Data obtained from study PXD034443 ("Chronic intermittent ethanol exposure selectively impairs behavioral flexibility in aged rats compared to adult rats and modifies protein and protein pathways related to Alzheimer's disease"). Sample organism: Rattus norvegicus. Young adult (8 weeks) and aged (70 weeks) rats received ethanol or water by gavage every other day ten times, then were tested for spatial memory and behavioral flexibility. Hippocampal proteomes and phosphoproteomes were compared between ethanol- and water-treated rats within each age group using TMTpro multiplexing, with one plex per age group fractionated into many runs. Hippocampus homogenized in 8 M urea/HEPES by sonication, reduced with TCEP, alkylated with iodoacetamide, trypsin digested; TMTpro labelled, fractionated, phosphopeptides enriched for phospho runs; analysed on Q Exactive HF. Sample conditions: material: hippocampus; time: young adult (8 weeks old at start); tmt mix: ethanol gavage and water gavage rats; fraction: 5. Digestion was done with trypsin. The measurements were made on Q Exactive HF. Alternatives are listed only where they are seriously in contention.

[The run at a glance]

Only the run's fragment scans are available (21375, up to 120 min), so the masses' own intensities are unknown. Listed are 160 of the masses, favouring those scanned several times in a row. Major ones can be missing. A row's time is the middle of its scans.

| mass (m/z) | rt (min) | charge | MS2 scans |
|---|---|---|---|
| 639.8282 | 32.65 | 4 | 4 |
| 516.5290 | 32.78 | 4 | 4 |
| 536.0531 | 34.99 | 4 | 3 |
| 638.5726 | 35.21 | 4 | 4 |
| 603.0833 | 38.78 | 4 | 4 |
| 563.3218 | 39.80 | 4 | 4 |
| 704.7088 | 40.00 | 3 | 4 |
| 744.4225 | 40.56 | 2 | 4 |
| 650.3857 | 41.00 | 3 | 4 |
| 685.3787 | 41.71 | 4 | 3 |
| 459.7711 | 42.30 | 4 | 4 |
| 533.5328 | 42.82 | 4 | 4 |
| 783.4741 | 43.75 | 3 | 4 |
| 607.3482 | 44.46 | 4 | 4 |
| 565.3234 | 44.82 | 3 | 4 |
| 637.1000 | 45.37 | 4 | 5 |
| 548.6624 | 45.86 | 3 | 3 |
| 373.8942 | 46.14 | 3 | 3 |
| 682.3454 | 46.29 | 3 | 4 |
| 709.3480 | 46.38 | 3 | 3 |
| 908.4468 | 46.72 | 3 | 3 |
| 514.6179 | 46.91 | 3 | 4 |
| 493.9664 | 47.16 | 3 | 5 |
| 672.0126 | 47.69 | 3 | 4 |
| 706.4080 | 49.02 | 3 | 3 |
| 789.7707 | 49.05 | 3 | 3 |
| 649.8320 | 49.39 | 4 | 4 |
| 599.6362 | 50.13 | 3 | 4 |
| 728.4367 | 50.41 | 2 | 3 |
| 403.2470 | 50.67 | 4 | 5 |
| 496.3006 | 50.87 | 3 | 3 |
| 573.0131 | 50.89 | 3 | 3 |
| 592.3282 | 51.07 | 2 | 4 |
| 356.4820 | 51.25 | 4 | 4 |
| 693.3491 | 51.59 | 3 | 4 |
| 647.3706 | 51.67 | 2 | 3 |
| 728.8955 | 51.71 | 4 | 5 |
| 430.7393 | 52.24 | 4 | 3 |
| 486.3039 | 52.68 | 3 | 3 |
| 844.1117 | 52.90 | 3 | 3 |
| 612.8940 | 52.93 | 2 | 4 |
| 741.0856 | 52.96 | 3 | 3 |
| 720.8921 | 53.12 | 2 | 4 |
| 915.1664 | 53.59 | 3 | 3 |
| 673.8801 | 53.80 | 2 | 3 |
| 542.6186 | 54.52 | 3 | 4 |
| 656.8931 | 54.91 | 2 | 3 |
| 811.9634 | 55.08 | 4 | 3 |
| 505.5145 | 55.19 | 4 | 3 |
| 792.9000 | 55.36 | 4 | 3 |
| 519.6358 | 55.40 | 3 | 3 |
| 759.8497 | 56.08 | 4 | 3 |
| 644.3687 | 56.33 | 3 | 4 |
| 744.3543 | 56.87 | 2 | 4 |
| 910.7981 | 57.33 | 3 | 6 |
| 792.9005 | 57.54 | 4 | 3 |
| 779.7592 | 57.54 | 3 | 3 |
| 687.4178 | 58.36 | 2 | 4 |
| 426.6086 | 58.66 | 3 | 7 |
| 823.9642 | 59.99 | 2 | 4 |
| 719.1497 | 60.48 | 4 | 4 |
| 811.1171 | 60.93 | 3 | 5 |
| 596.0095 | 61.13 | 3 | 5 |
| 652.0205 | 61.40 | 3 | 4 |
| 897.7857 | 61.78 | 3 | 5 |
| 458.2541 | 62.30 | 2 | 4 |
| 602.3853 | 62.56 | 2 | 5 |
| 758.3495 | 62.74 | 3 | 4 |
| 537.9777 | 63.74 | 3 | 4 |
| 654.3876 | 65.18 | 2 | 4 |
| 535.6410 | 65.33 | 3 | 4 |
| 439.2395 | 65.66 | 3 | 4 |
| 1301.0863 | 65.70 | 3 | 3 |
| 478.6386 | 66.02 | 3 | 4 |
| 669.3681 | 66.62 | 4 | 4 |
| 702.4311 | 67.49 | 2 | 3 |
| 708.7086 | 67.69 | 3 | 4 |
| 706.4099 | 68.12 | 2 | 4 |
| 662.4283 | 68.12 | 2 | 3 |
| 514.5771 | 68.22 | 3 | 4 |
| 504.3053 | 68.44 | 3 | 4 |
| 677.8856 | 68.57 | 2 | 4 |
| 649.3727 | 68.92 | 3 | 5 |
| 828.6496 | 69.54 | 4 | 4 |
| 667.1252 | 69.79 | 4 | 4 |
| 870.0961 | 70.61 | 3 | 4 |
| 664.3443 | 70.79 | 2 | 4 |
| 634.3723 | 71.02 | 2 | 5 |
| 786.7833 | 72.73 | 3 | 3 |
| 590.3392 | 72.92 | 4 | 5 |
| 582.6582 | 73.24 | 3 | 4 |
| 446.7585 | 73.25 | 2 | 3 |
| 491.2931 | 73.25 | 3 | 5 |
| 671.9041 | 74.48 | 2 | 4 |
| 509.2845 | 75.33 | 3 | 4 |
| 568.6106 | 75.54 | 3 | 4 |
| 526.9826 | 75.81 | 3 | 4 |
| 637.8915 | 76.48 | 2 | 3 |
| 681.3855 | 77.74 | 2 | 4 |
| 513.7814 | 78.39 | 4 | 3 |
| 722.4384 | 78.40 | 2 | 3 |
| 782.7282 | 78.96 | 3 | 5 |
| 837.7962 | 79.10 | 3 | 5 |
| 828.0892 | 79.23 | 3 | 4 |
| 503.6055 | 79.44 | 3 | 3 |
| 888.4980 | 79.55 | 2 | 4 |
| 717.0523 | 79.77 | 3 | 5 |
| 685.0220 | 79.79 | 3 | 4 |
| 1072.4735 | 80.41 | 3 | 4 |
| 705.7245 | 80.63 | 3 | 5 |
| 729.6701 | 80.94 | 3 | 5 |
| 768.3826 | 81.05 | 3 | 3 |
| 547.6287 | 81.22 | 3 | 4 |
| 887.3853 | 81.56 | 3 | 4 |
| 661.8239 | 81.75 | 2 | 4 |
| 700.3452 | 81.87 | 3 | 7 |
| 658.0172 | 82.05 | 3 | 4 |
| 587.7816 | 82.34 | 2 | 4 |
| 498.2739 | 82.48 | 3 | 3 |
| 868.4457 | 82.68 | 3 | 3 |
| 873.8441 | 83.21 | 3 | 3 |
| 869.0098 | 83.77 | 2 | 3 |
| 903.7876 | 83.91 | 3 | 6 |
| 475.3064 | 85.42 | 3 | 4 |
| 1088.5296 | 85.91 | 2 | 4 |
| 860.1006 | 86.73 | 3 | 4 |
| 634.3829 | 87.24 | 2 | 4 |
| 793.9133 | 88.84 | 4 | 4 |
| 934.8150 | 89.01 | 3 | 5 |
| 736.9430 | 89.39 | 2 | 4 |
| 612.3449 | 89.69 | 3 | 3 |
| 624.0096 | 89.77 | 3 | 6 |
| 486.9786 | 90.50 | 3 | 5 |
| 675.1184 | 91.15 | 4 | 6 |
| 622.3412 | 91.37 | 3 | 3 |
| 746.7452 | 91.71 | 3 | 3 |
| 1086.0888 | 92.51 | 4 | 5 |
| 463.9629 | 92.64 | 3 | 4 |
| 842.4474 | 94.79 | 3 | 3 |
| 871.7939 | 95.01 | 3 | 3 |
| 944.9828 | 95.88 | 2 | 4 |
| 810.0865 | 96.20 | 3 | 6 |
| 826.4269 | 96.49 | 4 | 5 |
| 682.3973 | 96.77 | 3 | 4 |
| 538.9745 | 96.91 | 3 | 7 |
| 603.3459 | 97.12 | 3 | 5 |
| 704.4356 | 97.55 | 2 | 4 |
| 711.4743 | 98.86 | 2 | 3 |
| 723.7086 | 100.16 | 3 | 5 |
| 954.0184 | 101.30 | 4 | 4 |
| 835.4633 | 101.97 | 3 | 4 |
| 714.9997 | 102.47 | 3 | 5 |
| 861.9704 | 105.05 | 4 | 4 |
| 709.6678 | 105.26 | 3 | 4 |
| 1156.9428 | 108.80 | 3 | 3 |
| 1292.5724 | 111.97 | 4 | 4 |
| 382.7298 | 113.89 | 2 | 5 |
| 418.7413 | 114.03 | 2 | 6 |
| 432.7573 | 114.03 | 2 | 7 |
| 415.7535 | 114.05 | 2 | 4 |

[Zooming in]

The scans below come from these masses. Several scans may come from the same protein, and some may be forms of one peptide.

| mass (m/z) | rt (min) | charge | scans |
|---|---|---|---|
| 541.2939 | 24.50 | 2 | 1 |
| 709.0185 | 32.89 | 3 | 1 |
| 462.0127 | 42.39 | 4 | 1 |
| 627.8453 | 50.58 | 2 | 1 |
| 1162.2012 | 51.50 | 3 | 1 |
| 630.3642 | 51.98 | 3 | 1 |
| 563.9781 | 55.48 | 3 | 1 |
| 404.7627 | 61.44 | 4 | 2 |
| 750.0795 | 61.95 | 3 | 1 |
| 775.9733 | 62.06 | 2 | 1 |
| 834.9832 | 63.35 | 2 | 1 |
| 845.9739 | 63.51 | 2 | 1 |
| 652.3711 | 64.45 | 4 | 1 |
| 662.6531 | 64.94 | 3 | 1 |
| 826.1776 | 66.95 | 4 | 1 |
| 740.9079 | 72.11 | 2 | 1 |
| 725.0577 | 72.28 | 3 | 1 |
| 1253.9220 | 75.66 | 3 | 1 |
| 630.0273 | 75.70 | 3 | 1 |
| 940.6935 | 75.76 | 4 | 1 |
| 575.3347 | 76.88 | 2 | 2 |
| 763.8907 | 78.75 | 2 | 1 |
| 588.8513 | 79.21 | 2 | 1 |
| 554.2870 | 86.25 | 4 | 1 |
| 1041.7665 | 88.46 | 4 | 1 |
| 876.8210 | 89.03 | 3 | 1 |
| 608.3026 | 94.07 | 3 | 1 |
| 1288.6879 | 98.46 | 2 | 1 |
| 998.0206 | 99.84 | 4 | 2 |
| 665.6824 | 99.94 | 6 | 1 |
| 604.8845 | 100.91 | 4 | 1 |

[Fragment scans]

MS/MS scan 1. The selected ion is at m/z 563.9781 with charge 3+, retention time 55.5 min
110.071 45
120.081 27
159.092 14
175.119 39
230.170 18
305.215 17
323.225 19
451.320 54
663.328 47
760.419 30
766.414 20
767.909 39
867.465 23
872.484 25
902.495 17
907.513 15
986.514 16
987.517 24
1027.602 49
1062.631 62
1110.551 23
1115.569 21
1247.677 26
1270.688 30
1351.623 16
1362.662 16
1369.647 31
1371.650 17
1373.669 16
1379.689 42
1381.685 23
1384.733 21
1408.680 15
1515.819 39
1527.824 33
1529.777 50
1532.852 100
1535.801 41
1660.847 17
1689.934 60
Match: unknown

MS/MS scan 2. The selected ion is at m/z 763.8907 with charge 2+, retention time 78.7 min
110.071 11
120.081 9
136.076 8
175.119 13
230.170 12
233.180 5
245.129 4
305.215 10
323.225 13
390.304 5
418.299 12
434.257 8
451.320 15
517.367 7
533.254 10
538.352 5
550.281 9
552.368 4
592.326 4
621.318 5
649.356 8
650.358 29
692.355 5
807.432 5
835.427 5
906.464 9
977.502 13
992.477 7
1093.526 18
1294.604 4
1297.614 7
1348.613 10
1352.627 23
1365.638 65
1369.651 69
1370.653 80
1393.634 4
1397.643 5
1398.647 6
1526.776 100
Match: no peptide assigned

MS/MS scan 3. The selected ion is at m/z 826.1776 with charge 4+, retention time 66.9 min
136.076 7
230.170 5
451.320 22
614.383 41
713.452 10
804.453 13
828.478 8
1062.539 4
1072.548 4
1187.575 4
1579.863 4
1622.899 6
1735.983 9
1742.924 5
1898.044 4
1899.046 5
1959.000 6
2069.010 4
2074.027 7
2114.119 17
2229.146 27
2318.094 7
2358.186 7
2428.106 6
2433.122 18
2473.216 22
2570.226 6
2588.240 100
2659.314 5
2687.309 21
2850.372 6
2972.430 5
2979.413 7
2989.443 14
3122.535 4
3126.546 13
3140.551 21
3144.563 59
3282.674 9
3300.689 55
Match: [TMTpro]-ERVDEEQK[TMTpro]LYTDDEDDVYK[TMTpro]
Probability correct: 0.99
Assignments:
- imm. Y, 136.076
- y1, 451.320
- y2, 614.383
- y3, 713.452
- b4, 804.453
- y4, 828.478
- b6, 1062.539
- y6, 1072.548
- y7, 1187.575
- b8, 1622.899
- b9, 1735.983
- b10, 1899.046

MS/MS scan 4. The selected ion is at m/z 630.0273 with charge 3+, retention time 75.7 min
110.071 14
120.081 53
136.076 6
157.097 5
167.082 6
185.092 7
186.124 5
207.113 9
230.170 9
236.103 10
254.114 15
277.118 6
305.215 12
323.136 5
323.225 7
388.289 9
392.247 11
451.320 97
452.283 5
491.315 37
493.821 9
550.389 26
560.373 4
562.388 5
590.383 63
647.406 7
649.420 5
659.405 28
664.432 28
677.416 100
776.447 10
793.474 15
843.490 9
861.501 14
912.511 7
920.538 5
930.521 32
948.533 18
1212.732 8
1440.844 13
Match: [TMTpro]-SVVSPSSFENVK[TMTpro]
Probability correct: 0.99
Assignments:
- imm. F, 120.081
- int(SP-CO), 157.097
- int(SP-H2O), 167.082
- int(SP), 185.092
- int(FE), 277.118
- tag ion, 305.215
- b1, 392.247
- y1, 451.320
- b2, 491.315
- y2, 550.389
- a3, 562.388
- b3, 590.383
- y3-NH3, 647.406
- a4, 649.420
- b4-H2O, 659.405
- y3, 664.432
- b4, 677.416
- y4-NH3, 776.447
- y4, 793.474
- b6-H2O, 843.490
- b6, 861.501
- a7, 920.538
- b7-H2O, 930.521
- b7, 948.533

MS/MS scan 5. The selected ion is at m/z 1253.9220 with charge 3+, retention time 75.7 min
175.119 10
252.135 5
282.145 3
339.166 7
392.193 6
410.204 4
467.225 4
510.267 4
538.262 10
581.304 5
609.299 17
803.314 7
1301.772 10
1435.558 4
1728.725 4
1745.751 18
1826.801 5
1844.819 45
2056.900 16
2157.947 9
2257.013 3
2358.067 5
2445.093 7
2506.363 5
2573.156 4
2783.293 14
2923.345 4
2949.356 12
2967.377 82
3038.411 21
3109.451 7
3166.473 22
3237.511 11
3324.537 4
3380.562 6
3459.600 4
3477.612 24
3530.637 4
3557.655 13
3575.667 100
Match: [Acetyl]-AAPPGSAGAAPSPLQSTVTPDVPGRPAEQNETSC[Carbamidomethyl]EDR
Probability correct: 0.98
Assignments:
- y1, 175.119
- int(PPG), 252.135
- b3, 282.145
- int(PPGS), 339.166
- int(PPGSA), 410.204
- int(PPGSAG), 467.225
- y15-NH3, 1728.725
- y15, 1745.751
- y16-H2O, 1826.801
- y16, 1844.819
- y18, 2056.900
- y19, 2157.947
- y20, 2257.013
- y21, 2358.067
- y22, 2445.093
- y23, 2573.156
- y25, 2783.293
- y27-H2O, 2949.356
- y27, 2967.377
- y28, 3038.411
- y29, 3109.451
- y30, 3166.473
- y31, 3237.511
- y32, 3324.537
- y35-H2O, 3557.655
- y35, 3575.667

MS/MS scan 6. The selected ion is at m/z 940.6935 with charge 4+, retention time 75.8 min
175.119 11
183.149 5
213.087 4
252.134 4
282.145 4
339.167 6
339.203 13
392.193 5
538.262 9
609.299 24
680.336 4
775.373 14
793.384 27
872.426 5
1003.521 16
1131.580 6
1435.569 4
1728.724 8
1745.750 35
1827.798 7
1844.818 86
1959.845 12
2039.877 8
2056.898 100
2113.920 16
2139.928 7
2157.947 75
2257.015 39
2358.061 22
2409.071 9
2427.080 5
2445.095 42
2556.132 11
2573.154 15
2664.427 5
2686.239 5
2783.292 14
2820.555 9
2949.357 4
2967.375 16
The same neutral mass as scan 5, at another charge and at about the same time. Shared peaks include scan 5's y18, y19, y20, y21, y22, y23, y25 and y27.
Match: [Acetyl]-AAPPGSAGAAPSPLQSTVTPDVPGRPAEQNETSC[Carbamidomethyl]EDR
Probability correct: 0.90
Assignments:
- y1, 175.119
- int(PD), 213.087
- int(PPG), 252.134
- b3, 282.145
- int(PPGS), 339.167
- int(PLQ), 339.203
- b10-H2O, 775.373
- b10, 793.384
- b11-H2O, 872.426
- y12, 1435.569
- y15-NH3, 1728.724
- y15, 1745.750
- y16-NH3, 1827.798
- y16, 1844.818
- y17, 1959.845
- y18-NH3, 2039.877
- y18, 2056.898
- y19-H2O, 2139.928
- y19, 2157.947
- y20, 2257.015
- y21, 2358.061
- y22-H2O, 2427.080
- y22, 2445.095
- y23-NH3, 2556.132
- y23, 2573.154
- y24, 2686.239
- y25, 2783.292
- y27-H2O, 2949.357
- y27, 2967.375

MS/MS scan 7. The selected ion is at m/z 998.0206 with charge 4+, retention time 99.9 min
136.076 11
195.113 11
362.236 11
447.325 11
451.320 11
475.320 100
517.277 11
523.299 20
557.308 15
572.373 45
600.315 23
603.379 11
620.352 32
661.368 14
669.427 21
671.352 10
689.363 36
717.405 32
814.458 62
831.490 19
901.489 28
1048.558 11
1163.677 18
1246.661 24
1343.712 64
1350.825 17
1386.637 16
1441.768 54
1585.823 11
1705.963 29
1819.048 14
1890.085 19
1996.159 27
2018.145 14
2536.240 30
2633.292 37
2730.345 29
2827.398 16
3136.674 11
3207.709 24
Match: [TMTpro]-GIPPPPQTAPPPPPAPYYFDSGPPPTFSPPPPPPGR
Probability correct: 0.90
Assignments:
- imm. Y, 136.076
- int(PP), 195.113
- b1, 362.236
- a2, 447.325
- b2, 475.320
- int(PPPPQ), 517.277
- y5, 523.299
- int(PPPPPA), 557.308
- b3, 572.373
- y6, 620.352
- b4, 669.427
- y7, 717.405
- y8, 814.458
- y9, 901.489
- y10, 1048.558
- b9, 1163.677
- y12, 1246.661
- y13, 1343.712

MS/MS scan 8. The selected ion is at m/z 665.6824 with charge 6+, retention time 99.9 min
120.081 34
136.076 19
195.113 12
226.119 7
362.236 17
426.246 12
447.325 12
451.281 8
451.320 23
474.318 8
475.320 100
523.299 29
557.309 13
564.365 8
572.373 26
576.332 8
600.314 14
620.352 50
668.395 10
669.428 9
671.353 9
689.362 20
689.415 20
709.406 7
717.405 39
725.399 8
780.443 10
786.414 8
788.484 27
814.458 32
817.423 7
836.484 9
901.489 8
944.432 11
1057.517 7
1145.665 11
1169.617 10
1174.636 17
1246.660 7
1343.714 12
Same neutral mass as scan 7, in a different charge state and at about the same time. Recurring here: that scan's b4, y5, y6, y7, y8, y9, y12 and y13.
Match: [TMTpro]-GIPPPPQTAPPPPPAPYYFDSGPPPTFSPPPPPPGR
Probability correct: 0.90
Assignments:
- imm. F, 120.081
- imm. Y, 136.076
- int(PP), 195.113
- int(PQ), 226.119
- b1, 362.236
- y4, 426.246
- a2, 447.325
- b2, 475.320
- y5, 523.299
- int(PPPPPA), 557.309
- b3, 572.373
- y6, 620.352
- b4, 669.428
- y7, 717.405
- y8, 814.458
- y9, 901.489
- b9-H2O, 1145.665
- y12, 1246.660
- y13, 1343.714

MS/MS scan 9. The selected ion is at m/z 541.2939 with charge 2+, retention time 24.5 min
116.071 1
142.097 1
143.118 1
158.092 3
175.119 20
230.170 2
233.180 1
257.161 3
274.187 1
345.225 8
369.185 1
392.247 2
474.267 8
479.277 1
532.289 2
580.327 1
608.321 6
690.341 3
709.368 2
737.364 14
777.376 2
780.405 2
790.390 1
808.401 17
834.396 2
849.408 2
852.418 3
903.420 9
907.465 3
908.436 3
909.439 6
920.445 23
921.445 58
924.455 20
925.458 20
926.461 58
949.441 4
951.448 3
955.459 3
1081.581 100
Match: [TMTpro]-SSEEAVR
Probability correct: 0.99
Assignments:
- y1-NH3, 158.092
- y1, 175.119
- y2-NH3, 257.161
- y2, 274.187
- y3, 345.225
- b1, 392.247
- y4, 474.267
- b2, 479.277
- precursor-H2O++, 532.289
- a3, 580.327
- b3, 608.321
- y6, 690.341
- a4, 709.368
- b4, 737.364
- a5, 780.405
- b5-H2O, 790.390
- b5, 808.401
- b6, 907.465
- precursor, 1081.581

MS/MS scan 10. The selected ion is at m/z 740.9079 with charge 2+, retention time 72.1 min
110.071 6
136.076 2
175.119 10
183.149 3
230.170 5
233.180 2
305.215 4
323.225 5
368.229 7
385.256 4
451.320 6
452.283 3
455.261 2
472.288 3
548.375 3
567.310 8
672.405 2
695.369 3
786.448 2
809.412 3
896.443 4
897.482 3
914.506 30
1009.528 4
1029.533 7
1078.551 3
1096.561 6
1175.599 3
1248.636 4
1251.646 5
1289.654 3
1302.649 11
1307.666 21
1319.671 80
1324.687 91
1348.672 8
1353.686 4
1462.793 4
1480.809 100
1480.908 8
Match: [TMTpro]-FDQNSLSPIR
Probability correct: 0.99
Assignments:
- y1, 175.119
- tag ion, 305.215
- y3-NH3, 368.229
- y3, 385.256
- b1, 452.283
- y4-NH3, 455.261
- y4, 472.288
- b2, 567.310
- y6, 672.405
- b3, 695.369
- y7, 786.448
- b4, 809.412
- b5, 896.443
- y8-NH3, 897.482
- y8, 914.506
- b6, 1009.528
- y9, 1029.533
- b7-H2O, 1078.551
- b7, 1096.561
- b8-H2O, 1175.599
- precursor, 1480.809

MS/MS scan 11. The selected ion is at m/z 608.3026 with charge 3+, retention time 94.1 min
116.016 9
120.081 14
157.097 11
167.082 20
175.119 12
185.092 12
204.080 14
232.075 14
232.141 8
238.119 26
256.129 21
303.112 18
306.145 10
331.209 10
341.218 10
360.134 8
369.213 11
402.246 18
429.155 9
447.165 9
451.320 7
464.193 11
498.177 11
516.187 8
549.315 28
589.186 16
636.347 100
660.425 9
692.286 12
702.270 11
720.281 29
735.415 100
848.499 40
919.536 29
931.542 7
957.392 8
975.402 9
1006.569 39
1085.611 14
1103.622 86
Match: C[Carbamidomethyl]AAGSC[Carbamidomethyl]IPSAIVSFAVGR
Probability correct: 0.99
Assignments:
- imm. F, 120.081
- int(VG), 157.097
- int(PS-H2O), 167.082
- y1, 175.119
- int(PS), 185.092
- a2, 204.080
- b2, 232.075
- y2, 232.141
- int(PSA-H2O), 238.119
- int(PSA), 256.129
- b3, 303.112
- int(SFA), 306.145
- y3, 331.209
- b4, 360.134
- int(IPSA), 369.213
- y4, 402.246
- b5-H2O, 429.155
- b5, 447.165
- y5, 549.315
- b6-H2O, 589.186
- y6, 636.347
- a7, 692.286
- b7-H2O, 702.270
- b7, 720.281
- y7, 735.415
- y8, 848.499
- y9, 919.536
- b10-H2O, 957.392
- b10, 975.402
- y10, 1006.569
- y11-H2O, 1085.611
- y11, 1103.622

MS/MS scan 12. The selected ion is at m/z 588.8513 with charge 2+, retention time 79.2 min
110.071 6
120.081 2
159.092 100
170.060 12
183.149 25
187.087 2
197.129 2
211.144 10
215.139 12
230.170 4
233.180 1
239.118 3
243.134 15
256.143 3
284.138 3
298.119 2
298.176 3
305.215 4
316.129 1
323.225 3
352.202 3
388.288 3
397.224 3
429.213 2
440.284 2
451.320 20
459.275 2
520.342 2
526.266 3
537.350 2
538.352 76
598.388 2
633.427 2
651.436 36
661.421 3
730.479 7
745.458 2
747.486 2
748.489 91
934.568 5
Match: LEWPLSK[TMTpro]
Probability correct: 0.98
Assignments:
- imm. W, 159.092
- int(PL-CO), 183.149
- int(PL), 211.144
- a2, 215.139
- b2, 243.134
- int(WP-CO), 256.143
- int(WP), 284.138
- int(EW-H2O), 298.119
- int(PLS), 298.176
- tag ion, 305.215
- int(EW), 316.129
- int(WPL), 397.224
- b3, 429.213
- y1, 451.320
- y5-NH3++, 459.275
- y2-H2O, 520.342
- b4, 526.266
- y2, 538.352
- y3-H2O, 633.427
- y3, 651.436
- y4-H2O, 730.479
- y4, 748.489
- y5, 934.568

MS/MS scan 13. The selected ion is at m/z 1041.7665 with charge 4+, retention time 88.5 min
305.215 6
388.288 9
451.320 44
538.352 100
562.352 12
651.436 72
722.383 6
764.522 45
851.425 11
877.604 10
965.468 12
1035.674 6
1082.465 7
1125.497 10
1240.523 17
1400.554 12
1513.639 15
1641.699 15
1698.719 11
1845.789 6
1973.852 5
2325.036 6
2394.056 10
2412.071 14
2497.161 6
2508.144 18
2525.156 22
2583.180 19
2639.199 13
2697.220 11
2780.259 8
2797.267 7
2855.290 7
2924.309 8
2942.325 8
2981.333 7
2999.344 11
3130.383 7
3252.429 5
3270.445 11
Match: K[TMTpro]EC[Carbamidomethyl]ENC[Carbamidomethyl]DC[Carbamidomethyl]LQGFQLTHSLGGGTGSGMGTLLISK[TMTpro]
Probability correct: 0.99
Assignments:
- tag ion, 305.215
- y1, 451.320
- y2, 538.352
- b2, 562.352
- y3, 651.436
- b3, 722.383
- y4, 764.522
- b4, 851.425
- y5, 877.604
- b5, 965.468
- y7, 1035.674
- b6, 1125.497
- b7, 1240.523
- b8, 1400.554
- b9, 1513.639
- b10, 1641.699
- b11, 1698.719
- b12, 1845.789
- b13, 1973.852
- b16, 2325.036
- b17-H2O, 2394.056
- b17, 2412.071
- a18, 2497.161
- b18-NH3, 2508.144
- b18, 2525.156
- b20, 2639.199
- b22-NH3, 2780.259
- b22, 2797.267
- b24-NH3, 2924.309
- b25-NH3, 2981.333
- b28-NH3, 3270.445

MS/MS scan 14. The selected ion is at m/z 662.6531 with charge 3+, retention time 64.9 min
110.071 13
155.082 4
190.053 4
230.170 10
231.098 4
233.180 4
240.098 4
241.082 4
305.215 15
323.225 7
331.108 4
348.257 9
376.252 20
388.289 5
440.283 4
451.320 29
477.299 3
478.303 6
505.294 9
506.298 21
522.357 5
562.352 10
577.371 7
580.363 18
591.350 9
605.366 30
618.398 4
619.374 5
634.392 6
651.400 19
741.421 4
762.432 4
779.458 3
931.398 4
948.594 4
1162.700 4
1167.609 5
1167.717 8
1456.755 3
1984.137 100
Match: C[Carbamidomethyl]TSWELATEEQAEK[TMTpro]
Probability correct: 0.90
Assignments:
- tag ion, 305.215
- b3-H2O, 331.108
- y1, 451.320
- y2-H2O, 562.352
- y2, 580.363
- y3, 651.400
- y4-NH3, 762.432
- y4, 779.458
- b8-H2O, 931.398

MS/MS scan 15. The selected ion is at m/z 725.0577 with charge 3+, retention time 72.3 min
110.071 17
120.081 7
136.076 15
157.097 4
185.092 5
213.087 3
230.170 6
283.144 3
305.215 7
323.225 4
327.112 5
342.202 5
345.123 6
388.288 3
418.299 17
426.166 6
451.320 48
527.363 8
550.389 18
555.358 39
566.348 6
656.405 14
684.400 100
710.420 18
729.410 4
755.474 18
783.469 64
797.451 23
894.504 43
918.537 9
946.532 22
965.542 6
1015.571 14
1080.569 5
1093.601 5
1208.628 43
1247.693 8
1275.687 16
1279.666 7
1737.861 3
Match: [TMTpro]-LHQ[Deamidated]VYFDAPSC[Carbamidomethyl]VK[TMTpro]
Probability correct: 0.99
Assignments:
- imm. H, 110.071
- imm. F, 120.081
- imm. Y, 136.076
- int(PS-CO), 157.097
- int(PS), 185.092
- tag ion, 305.215
- int(PSC[Carbamidomethyl]-H2O), 327.112
- int(PSC[Carbamidomethyl]), 345.123
- b1, 418.299
- int(YFD), 426.166
- y1, 451.320
- a2, 527.363
- y2, 550.389
- b2, 555.358
- a3, 656.405
- b3, 684.400
- y3, 710.420
- a4, 755.474
- b4, 783.469
- y4, 797.451
- y5, 894.504
- a5, 918.537
- b5, 946.532
- y6, 965.542
- y7, 1080.569
- b6, 1093.601
- b7, 1208.628
- b8, 1279.666
- y12-H2O, 1737.861

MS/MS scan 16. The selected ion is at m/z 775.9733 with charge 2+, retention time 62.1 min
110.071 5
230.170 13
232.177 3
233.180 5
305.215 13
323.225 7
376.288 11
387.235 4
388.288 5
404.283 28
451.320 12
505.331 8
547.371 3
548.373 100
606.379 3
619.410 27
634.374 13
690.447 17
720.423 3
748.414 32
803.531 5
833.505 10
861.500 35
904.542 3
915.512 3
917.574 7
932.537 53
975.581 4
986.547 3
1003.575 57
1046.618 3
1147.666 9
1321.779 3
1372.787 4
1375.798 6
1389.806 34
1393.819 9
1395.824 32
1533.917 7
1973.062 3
Match: [TMTpro]-VTENLAAPK[TMTpro]
Probability correct: 0.99
Assignments:
- tag ion, 305.215
- a1, 376.288
- b1, 404.283
- y1, 451.320
- b2, 505.331
- y2, 548.373
- a3, 606.379
- y3, 619.410
- b3, 634.374
- y4, 690.447
- a4, 720.423
- b4, 748.414
- y5, 803.531
- a5, 833.505
- b5, 861.500
- a6, 904.542
- b6-NH3, 915.512
- y6, 917.574
- b6, 932.537
- a7, 975.581
- b7-NH3, 986.547
- b7, 1003.575
- y7, 1046.618
- y8, 1147.666

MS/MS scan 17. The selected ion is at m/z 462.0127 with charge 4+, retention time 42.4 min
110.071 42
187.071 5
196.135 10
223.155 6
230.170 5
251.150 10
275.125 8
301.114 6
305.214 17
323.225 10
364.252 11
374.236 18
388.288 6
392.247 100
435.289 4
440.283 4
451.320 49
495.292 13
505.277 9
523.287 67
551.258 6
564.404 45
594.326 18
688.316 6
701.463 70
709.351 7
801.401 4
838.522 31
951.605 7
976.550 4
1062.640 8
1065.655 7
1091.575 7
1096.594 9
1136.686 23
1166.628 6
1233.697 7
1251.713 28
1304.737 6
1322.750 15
Match: [TMTpro]-SMADGQLHHLK[TMTpro]
Probability correct: 0.99
Assignments:
- imm. H, 110.071
- int(AD), 187.071
- int(LH-CO), 223.155
- int(LH), 251.150
- int(HH), 275.125
- int(DGQ), 301.114
- tag ion, 305.214
- a1, 364.252
- b1, 392.247
- y1, 451.320
- a2, 495.292
- b2-H2O, 505.277
- b2, 523.287
- y2, 564.404
- b3, 594.326
- y3, 701.463
- b4, 709.351
- y4, 838.522
- y5, 951.605
- y6-NH3, 1062.640
- y7, 1136.686
- y8-H2O, 1233.697
- y8, 1251.713
- y9-H2O, 1304.737
- y9, 1322.750

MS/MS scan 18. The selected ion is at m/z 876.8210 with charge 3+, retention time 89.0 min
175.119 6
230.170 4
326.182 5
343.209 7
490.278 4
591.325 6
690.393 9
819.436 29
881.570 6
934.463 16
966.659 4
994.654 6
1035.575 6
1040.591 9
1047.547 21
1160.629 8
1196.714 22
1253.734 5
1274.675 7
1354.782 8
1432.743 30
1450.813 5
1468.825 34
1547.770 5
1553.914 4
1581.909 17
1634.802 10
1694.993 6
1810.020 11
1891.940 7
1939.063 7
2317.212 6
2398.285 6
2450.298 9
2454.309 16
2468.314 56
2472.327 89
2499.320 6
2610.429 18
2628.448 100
Match: [TMTpro]-K[TMTpro]GSISDGTNILDEVTFPAR
Probability correct: 0.99
Assignments:
- y1, 175.119
- y3-NH3, 326.182
- y3, 343.209
- y4, 490.278
- y5, 591.325
- y6, 690.393
- y7, 819.436
- b3, 881.570
- y8, 934.463
- a4, 966.659
- b4, 994.654
- y9, 1047.547
- y10, 1160.629
- b6, 1196.714
- b7, 1253.734
- y11, 1274.675
- b8, 1354.782
- y13, 1432.743
- b9-H2O, 1450.813
- b9, 1468.825
- y14, 1547.770
- a10, 1553.914
- b10, 1581.909
- y15, 1634.802
- b11, 1694.993
- b12, 1810.020
- y18, 1891.940
- b13, 1939.063
- precursor, 2628.448

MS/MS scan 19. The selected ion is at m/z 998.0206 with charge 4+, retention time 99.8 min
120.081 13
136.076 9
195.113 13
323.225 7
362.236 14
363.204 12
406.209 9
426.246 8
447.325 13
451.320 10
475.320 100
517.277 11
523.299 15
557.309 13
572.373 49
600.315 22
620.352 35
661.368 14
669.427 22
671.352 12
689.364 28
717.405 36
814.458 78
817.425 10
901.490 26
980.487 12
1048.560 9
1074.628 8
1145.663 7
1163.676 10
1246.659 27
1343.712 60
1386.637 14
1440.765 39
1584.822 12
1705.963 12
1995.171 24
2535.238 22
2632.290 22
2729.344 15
Same precursor as scan 7 and at about the same time. Recurring here: that scan's y5, y6, y7, y8, y9, y10, y12 and y13.
Match: [TMTpro]-GIPPPPQTAPPPPPAPYYFDSGPPPTFSPPPPPPGR
Probability correct: 0.99
Assignments:
- imm. F, 120.081
- imm. Y, 136.076
- int(PP), 195.113
- b1, 362.236
- int(APPP), 363.204
- y4, 426.246
- a2, 447.325
- b2, 475.320
- int(PPPPQ), 517.277
- y5, 523.299
- int(PPPPPA), 557.309
- b3, 572.373
- y6, 620.352
- b4, 669.427
- y7, 717.405
- y8, 814.458
- y9, 901.490
- y10, 1048.560
- b8-H2O, 1074.628
- b9-H2O, 1145.663
- b9, 1163.676
- y12, 1246.659
- y13, 1343.712
- y14, 1440.765
- y16, 1584.822
- y24, 2535.238
- y25, 2632.290
- y26, 2729.344

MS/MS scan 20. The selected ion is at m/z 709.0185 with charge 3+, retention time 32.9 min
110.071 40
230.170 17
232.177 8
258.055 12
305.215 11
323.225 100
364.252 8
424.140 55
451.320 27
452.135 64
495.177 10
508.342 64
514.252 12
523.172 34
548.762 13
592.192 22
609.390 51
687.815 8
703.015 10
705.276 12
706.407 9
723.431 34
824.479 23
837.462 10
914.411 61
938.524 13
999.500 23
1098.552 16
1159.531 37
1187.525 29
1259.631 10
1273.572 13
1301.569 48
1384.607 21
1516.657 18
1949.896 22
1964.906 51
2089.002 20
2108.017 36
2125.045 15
Match: [TMTpro]-C[Carbamidomethyl]N[Ammonia-loss]GHASLC[Carbamidomethyl]NTNTGK[TMTpro]
Probability correct: 0.70
Assignments:
- imm. H, 110.071
- tag ion, 305.215
- y1, 451.320
- y2, 508.342
- b7++, 514.252
- y3, 609.390
- precursor-H2O+++, 703.015
- y4-NH3, 706.407
- y4, 723.431
- y5, 824.479
- b6, 914.411
- y6, 938.524
- y7, 1098.552
- a8, 1159.531
- b8, 1187.525
- a9, 1273.572
- b9, 1301.569
- b10-H2O, 1384.607
- b11, 1516.657
- precursor, 2125.045

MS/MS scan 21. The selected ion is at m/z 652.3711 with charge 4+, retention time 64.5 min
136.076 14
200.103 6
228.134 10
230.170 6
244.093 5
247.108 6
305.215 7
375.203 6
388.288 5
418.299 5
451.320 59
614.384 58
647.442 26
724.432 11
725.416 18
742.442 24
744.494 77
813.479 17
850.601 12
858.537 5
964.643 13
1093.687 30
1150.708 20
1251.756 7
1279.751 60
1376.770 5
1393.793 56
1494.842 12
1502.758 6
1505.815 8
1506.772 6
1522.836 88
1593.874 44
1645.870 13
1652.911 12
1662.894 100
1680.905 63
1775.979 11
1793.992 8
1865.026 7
Match: [TMTpro]-LK[TMTpro]NEGENEASLAQYK[TMTpro]
Probability correct: 0.99
Assignments:
- imm. Y, 136.076
- int(AQ), 200.103
- int(NE), 244.093
- tag ion, 305.215
- b1, 418.299
- y1, 451.320
- y2, 614.384
- y3-H2O, 724.432
- y3-NH3, 725.416
- y3, 742.442
- y4, 813.479
- b2, 850.601
- b3, 964.643
- b4, 1093.687
- b5, 1150.708
- a6, 1251.756
- b6, 1279.751
- b7-NH3, 1376.770
- b7, 1393.793
- a8, 1494.842
- b8-NH3, 1505.815
- b8, 1522.836
- b9, 1593.874
- a10, 1652.911
- b10-H2O, 1662.894
- b10, 1680.905
- b11-H2O, 1775.979
- b11, 1793.992
- b12, 1865.026

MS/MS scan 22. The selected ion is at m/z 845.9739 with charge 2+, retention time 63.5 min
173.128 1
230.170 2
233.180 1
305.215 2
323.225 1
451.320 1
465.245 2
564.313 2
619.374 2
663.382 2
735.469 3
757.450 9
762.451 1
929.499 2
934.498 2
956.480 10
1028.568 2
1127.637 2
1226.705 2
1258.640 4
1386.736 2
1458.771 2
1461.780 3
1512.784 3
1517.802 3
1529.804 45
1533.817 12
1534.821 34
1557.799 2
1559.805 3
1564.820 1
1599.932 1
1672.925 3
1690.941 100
Match: [TMTpro]-C[Carbamidomethyl]VVVGDGAVGK[TMTpro], carrying a sodium ion in place of a proton (+21.982 Da) at an undetermined site
Probability correct: 0.40
Assignments:
- tag ion, 305.215
- y1, 451.320
- b1, 465.245
- b2, 564.313
- b3, 663.382
- y5, 735.469
- b4, 762.451
- y7, 929.499
- b6, 956.480
- y8, 1028.568
- y9, 1127.637
- y10, 1226.705
- precursor, 1690.941

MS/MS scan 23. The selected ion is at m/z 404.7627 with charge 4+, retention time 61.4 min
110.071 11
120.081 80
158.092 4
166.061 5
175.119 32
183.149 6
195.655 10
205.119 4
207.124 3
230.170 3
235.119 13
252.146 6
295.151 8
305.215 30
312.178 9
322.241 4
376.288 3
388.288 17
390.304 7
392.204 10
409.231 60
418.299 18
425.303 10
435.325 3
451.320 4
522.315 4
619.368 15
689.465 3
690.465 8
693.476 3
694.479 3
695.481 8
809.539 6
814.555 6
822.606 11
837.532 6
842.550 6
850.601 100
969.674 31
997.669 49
Match: [TMTpro]-IK[TMTpro]FPLPHR
Probability correct: 0.99
Assignments:
- imm. H, 110.071
- imm. F, 120.081
- y1-NH3, 158.092
- y1, 175.119
- y3++, 205.119
- int(PH-CO), 207.124
- int(PH), 235.119
- y2-NH3, 295.151
- tag ion, 305.215
- y2, 312.178
- a1, 390.304
- y3-NH3, 392.204
- y3, 409.231
- b1, 418.299
- y4, 522.315
- y5, 619.368
- a2, 822.606
- b2, 850.601
- a3, 969.674
- b3, 997.669

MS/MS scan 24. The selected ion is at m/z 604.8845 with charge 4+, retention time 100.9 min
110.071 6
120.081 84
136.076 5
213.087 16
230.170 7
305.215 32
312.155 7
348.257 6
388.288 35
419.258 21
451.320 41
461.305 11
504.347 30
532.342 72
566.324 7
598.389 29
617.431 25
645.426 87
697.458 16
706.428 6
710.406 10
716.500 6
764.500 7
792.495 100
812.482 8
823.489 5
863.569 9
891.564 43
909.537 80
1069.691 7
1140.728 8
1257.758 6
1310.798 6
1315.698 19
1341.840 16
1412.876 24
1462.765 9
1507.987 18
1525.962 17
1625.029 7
Match: [TMTpro]-NILFVIAK[TMTpro]PDVFK[TMTpro]
Probability correct: 0.99
Assignments:
- imm. F, 120.081
- int(PD), 213.087
- tag ion, 305.215
- int(PDV), 312.155
- b1, 419.258
- y1, 451.320
- a2, 504.347
- b2, 532.342
- y2, 598.389
- a3, 617.431
- b3, 645.426
- y3, 697.458
- int(VIAK[TMTpro]), 716.500
- a4, 764.500
- b4, 792.495
- y4, 812.482
- a5, 863.569
- b5, 891.564
- y5, 909.537
- y6, 1341.840
- y7, 1412.876
- b8, 1507.987
- y8, 1525.962
- y9, 1625.029

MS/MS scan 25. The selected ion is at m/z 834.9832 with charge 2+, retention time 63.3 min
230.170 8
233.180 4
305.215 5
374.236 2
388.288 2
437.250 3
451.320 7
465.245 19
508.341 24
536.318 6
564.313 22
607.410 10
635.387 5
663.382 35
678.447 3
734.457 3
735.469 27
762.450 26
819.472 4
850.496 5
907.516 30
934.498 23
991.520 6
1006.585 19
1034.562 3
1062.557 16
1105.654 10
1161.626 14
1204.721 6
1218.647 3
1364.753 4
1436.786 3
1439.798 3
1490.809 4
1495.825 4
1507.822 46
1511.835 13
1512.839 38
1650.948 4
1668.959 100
Match: [TMTpro]-C[Carbamidomethyl]VVVGDGAVGK[TMTpro]
Probability correct: 0.99
Assignments:
- tag ion, 305.215
- a1, 437.250
- y1, 451.320
- b1, 465.245
- y2, 508.341
- a2, 536.318
- b2, 564.313
- y3, 607.410
- a3, 635.387
- b3, 663.382
- y4, 678.447
- a4, 734.457
- y5, 735.469
- b4, 762.450
- b5, 819.472
- y6, 850.496
- y7, 907.516
- b6, 934.498
- b7, 991.520
- y8, 1006.585
- a8, 1034.562
- b8, 1062.557
- y9, 1105.654
- b9, 1161.626
- y10, 1204.721
- b10, 1218.647
- precursor, 1668.959

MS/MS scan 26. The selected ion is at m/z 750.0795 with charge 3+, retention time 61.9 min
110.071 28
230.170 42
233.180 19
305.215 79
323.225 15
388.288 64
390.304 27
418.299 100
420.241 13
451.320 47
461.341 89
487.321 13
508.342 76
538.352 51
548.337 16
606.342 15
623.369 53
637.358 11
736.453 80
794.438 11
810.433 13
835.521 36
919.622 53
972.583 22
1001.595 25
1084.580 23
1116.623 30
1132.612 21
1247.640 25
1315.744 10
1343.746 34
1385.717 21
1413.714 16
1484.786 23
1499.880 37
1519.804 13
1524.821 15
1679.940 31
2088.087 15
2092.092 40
Match: [TMTpro]-LC[Trioxidation]K[TMTpro]DC[Carbamidomethyl]HVIDGK[TMTpro]
Probability correct: 0.90
Assignments:
- imm. H, 110.071
- tag ion, 305.215
- a1, 390.304
- b1, 418.299
- y1, 451.320
- y2, 508.342
- int(K[TMTpro]D), 548.337
- y3-NH3, 606.342
- y3, 623.369
- y4, 736.453
- y5, 835.521
- y6, 972.583
- b3, 1001.595
- b4, 1116.623
- y7, 1132.612
- y8, 1247.640
- a6, 1385.717
- b6, 1413.714
- y9, 1679.940

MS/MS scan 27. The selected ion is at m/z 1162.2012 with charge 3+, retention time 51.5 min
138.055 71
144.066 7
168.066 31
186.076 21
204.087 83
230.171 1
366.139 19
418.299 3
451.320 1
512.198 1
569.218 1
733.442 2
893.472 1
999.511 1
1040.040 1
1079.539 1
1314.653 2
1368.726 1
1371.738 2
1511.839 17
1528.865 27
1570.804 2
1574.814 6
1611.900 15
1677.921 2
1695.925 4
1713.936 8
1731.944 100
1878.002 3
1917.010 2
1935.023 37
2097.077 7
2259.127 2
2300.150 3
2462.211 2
Match: [TMTpro]-LSVEC[Carbamidomethyl]ANK[TMTpro], glycosylated (about 1956 Da of glycan, composition uncertain)
Probability correct: 0.90
Assignments:
- ox HexNAc fragment, 138.055
- ox HexNAc fragment, 144.066
- ox HexNAc-2H2O, 168.066
- ox HexNAc-H2O, 186.076
- ox HexNAc, 204.087
- ox HexHexNAc, 366.139
- b1, 418.299
- y1, 451.320
- ox HexHexNAcFuc, 512.198
- b4, 733.442
- b5, 893.472
- Y0, 1528.865
- Y1, 1731.944
- Y1+Fuc, 1878.002
- Y2, 1935.023
- Y3, 2097.077
- Y4, 2259.127

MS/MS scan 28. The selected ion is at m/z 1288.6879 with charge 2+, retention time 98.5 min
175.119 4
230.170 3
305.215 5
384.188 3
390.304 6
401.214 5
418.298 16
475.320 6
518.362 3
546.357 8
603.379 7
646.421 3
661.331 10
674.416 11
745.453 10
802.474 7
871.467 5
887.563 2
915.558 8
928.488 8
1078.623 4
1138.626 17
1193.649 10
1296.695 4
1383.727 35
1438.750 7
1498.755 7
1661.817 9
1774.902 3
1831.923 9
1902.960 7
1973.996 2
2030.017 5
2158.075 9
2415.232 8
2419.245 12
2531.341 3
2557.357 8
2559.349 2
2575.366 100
Match: [TMTpro]-LGAGAAGLYDSGTPLGPLPYPER
Probability correct: 0.99
Assignments:
- y1, 175.119
- tag ion, 305.215
- y3-NH3, 384.188
- a1, 390.304
- y3, 401.214
- b1, 418.298
- b2, 475.320
- a3, 518.362
- b3, 546.357
- b4, 603.379
- a5, 646.421
- y5, 661.331
- b5, 674.416
- b6, 745.453
- b7, 802.474
- y7, 871.467
- a8, 887.563
- b8, 915.558
- y8, 928.488
- b9, 1078.623
- y10, 1138.626
- b10, 1193.649
- y12, 1296.695
- y13, 1383.727
- b13, 1438.750
- y14, 1498.755
- y15, 1661.817
- y16, 1774.902
- y17, 1831.923
- y18, 1902.960
- y19, 1973.996

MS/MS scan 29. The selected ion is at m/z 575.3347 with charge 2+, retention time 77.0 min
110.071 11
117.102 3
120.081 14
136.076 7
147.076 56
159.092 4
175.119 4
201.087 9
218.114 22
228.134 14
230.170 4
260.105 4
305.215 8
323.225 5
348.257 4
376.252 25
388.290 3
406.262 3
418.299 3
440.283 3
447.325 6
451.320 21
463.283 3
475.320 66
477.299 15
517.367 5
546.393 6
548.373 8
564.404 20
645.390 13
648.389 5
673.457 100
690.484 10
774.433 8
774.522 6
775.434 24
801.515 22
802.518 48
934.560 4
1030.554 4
Match: [TMTpro]-AVVVQMAQ
Probability correct: 0.99
Assignments:
- y1, 147.076
- y2-NH3, 201.087
- y2, 218.114
- int(VQ), 228.134
- int(QM), 260.105
- tag ion, 305.215
- a1, 348.257
- b1, 376.252
- a2, 447.325
- b2, 475.320
- a3, 546.393
- b4, 673.457
- b5, 801.515

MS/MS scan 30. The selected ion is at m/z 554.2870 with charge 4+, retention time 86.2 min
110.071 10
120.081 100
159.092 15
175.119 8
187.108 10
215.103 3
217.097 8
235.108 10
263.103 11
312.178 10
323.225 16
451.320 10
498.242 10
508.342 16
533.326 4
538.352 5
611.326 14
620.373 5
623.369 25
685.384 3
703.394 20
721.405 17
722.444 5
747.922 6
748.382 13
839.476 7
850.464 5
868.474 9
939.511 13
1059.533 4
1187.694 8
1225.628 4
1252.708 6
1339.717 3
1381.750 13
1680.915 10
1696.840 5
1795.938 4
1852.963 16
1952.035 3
Match: [TMTpro]-FDVGDWLESIHLGEHR
Probability correct: 0.90
Assignments:
- imm. H, 110.071
- imm. F, 120.081
- imm. W, 159.092
- y1, 175.119
- y2, 312.178
- y4, 498.242
- y5, 611.326
- y6, 748.382
- y9-H2O, 1059.533

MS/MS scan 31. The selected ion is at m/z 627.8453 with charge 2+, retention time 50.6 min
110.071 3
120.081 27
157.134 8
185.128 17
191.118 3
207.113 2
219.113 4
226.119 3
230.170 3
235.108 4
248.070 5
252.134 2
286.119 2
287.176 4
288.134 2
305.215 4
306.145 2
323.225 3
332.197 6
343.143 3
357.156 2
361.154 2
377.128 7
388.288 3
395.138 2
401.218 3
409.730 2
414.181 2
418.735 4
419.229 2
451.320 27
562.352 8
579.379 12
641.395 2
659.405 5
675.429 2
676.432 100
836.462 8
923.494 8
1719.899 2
Match: IAFSC[Carbamidomethyl]PQK[TMTpro]
Probability correct: 0.99
Assignments:
- imm. F, 120.081
- a2, 157.134
- b2, 185.128
- int(AF-CO), 191.118
- int(FS-CO), 207.113
- int(AF), 219.113
- int(PQ), 226.119
- int(FS), 235.108
- int(SC[Carbamidomethyl]), 248.070
- int(AFS-H2O), 288.134
- tag ion, 305.215
- int(AFS), 306.145
- b3, 332.197
- int(FSC[Carbamidomethyl]-H2O), 377.128
- int(FSC[Carbamidomethyl]), 395.138
- b4-H2O, 401.218
- y4++, 418.735
- b4, 419.229
- y1, 451.320
- y2-NH3, 562.352
- y2, 579.379
- y3-NH3, 659.405
- y3, 676.432
- y4, 836.462
- y5, 923.494

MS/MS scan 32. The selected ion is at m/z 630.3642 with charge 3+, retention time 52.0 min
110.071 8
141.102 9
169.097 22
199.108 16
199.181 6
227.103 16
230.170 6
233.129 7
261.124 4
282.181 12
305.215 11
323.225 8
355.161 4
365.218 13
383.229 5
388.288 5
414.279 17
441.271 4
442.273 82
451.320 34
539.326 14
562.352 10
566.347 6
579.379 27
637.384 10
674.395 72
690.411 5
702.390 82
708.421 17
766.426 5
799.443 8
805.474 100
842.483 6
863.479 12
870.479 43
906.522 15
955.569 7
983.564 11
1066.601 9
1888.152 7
Match: [TMTpro]-HPYPALTPEQK[TMTpro]
Probability correct: 0.99
Assignments:
- imm. H, 110.071
- int(PA-CO), 141.102
- int(PA), 169.097
- int(TP), 199.108
- int(PE), 227.103
- int(PY-CO), 233.129
- int(PY), 261.124
- int(PAL), 282.181
- tag ion, 305.215
- int(PEQ), 355.161
- int(PALT), 383.229
- a1, 414.279
- b1, 442.273
- y1, 451.320
- b2, 539.326
- y2-NH3, 562.352
- y2, 579.379
- a3, 674.395
- y3-H2O, 690.411
- b3, 702.390
- y3, 708.421
- b4, 799.443
- y4, 805.474
- a5, 842.483
- b5, 870.479
- y5, 906.522
- a6, 955.569
- b6, 983.564
- b7-H2O, 1066.601

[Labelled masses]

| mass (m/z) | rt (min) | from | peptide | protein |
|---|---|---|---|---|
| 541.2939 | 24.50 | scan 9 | [TMTpro]-SSEEAVR | Tppp |
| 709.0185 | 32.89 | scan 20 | [TMTpro]-C[Carbamidomethyl]N[Ammonia-loss]GHASLC[Carbamidomethyl]NTNTGK[TMTpro] (uncertain) | Atrn, if the peptide is right |
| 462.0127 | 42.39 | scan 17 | [TMTpro]-SMADGQLHHLK[TMTpro] | Cntnap4 |
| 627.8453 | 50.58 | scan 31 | IAFSC[Carbamidomethyl]PQK[TMTpro] | Glod4 |
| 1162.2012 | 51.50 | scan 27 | [TMTpro]-LSVEC[Carbamidomethyl]ANK[TMTpro], glycosylated (about 1956 Da of glycan, composition uncertain) | Syp |
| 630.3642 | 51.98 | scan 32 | [TMTpro]-HPYPALTPEQK[TMTpro] | Aldoa |
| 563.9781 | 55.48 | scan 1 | unknown | - |
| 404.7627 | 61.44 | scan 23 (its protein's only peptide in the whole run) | [TMTpro]-IK[TMTpro]FPLPHR | Rpl18a (rests on one peptide) |
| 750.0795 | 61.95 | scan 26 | [TMTpro]-LC[Trioxidation]K[TMTpro]DC[Carbamidomethyl]HVIDGK[TMTpro] | Tppp |
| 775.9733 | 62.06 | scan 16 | [TMTpro]-VTENLAAPK[TMTpro] | Nacad |
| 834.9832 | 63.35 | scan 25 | [TMTpro]-C[Carbamidomethyl]VVVGDGAVGK[TMTpro] | Cdc42 (or a close relative) |
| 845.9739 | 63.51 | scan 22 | [TMTpro]-C[Carbamidomethyl]VVVGDGAVGK[TMTpro] and a sodium ion in place of a proton (+21.982 Da), position not fixed by the fragments (only a guess) | Cdc42 (or a close relative), if the peptide is right |
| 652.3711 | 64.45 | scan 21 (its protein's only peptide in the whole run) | [TMTpro]-LK[TMTpro]NEGENEASLAQYK[TMTpro] | Mrps35 (rests on one peptide) |
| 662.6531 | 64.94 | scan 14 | C[Carbamidomethyl]TSWELATEEQAEK[TMTpro] | Atrn |
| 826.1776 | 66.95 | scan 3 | [TMTpro]-ERVDEEQK[TMTpro]LYTDDEDDVYK[TMTpro] | Scg2 |
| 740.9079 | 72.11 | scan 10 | [TMTpro]-FDQNSLSPIR | Cntnap4 |
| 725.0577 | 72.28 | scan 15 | [TMTpro]-LHQ[Deamidated]VYFDAPSC[Carbamidomethyl]VK[TMTpro] | Syp |
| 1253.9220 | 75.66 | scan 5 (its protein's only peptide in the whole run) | [Acetyl]-AAPPGSAGAAPSPLQSTVTPDVPGRPAEQNETSC[Carbamidomethyl]EDR | Uckl1 (rests on one peptide) |
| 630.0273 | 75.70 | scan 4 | [TMTpro]-SVVSPSSFENVK[TMTpro] | Cdc42 |
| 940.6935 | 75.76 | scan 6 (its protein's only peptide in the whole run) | [Acetyl]-AAPPGSAGAAPSPLQSTVTPDVPGRPAEQNETSC[Carbamidomethyl]EDR | Uckl1 (rests on one peptide) |
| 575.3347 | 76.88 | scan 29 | [TMTpro]-AVVVQMAQ | Mlc1 |
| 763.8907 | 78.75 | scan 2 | unknown | - |
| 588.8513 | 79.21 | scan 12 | LEWPLSK[TMTpro] | Glod4 |
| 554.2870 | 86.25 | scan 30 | [TMTpro]-FDVGDWLESIHLGEHR | Shank3 |
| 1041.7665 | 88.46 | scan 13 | K[TMTpro]EC[Carbamidomethyl]ENC[Carbamidomethyl]DC[Carbamidomethyl]LQGFQLTHSLGGGTGSGMGTLLISK[TMTpro] | Tubb3 |
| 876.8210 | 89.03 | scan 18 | [TMTpro]-K[TMTpro]GSISDGTNILDEVTFPAR | Mlc1 |
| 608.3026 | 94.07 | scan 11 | C[Carbamidomethyl]AAGSC[Carbamidomethyl]IPSAIVSFAVGR | Mlc1 |
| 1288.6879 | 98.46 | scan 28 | [TMTpro]-LGAGAAGLYDSGTPLGPLPYPER | Shank3 |
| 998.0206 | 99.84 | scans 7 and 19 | [TMTpro]-GIPPPPQTAPPPPPAPYYFDSGPPPTFSPPPPPPGR | Shank3 |
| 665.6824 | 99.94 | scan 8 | [TMTpro]-GIPPPPQTAPPPPPAPYYFDSGPPPTFSPPPPPPGR | Shank3 |
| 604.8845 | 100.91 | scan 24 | [TMTpro]-NILFVIAK[TMTpro]PDVFK[TMTpro] | Nacad |

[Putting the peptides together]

- Scans 4 and 25: 2 peptides of Cell division control protein 42 homolog (Cdc42, Q8CFN2). These scans cover residues 6-16 and 83-94 of its 191 residues. 1 of the peptides could also come from a close relative. Scan 22 may belong here too.
- Scans 7, 8, 19, 28 and 30: 3 peptides of SH3 and multiple ankyrin repeat domains protein 3 (Shank3, Q9JLU4). These scans cover residues 811-846, 863-885 and 1680-1695 of its 1740 residues.
- Scans 9 and 26: 2 peptides of Tubulin polymerization-promoting protein (Tppp, D3ZQL7). These scans cover residues 78-88 and 131-137 of its 218 residues.
- Scans 10 and 17: 2 peptides of Contactin associated protein family member 4 (Cntnap4, A0ABK0L7V6). These scans cover residues 232-241 and 1133-1143 of its 1395 residues.
- Scans 11, 18 and 29: 3 peptides of Megalencephalic leukoencephalopathy with subcortical cysts 1 homolog (Human) (Predicted) (Mlc1, A6K7I4). These scans cover residues 115-132, 205-223 and 399-406 of its 406 residues.
- Scans 12 and 31: 2 peptides of Glyoxalase domain-containing protein 4 (Glod4, Q5I0D1). These scans cover residues 103-109 and 202-209 of its 298 residues.
- Scans 15 and 27: 2 peptides of Synaptophysin (Syp, P07825). These scans cover residues 47-54 and 71-83 of its 307 residues.
- Scans 16 and 24: 2 peptides of NAC alpha domain containing (Nacad, A0ABK0L8A8). These scans cover residues 1160-1168 and 1551-1563 of its 1670 residues.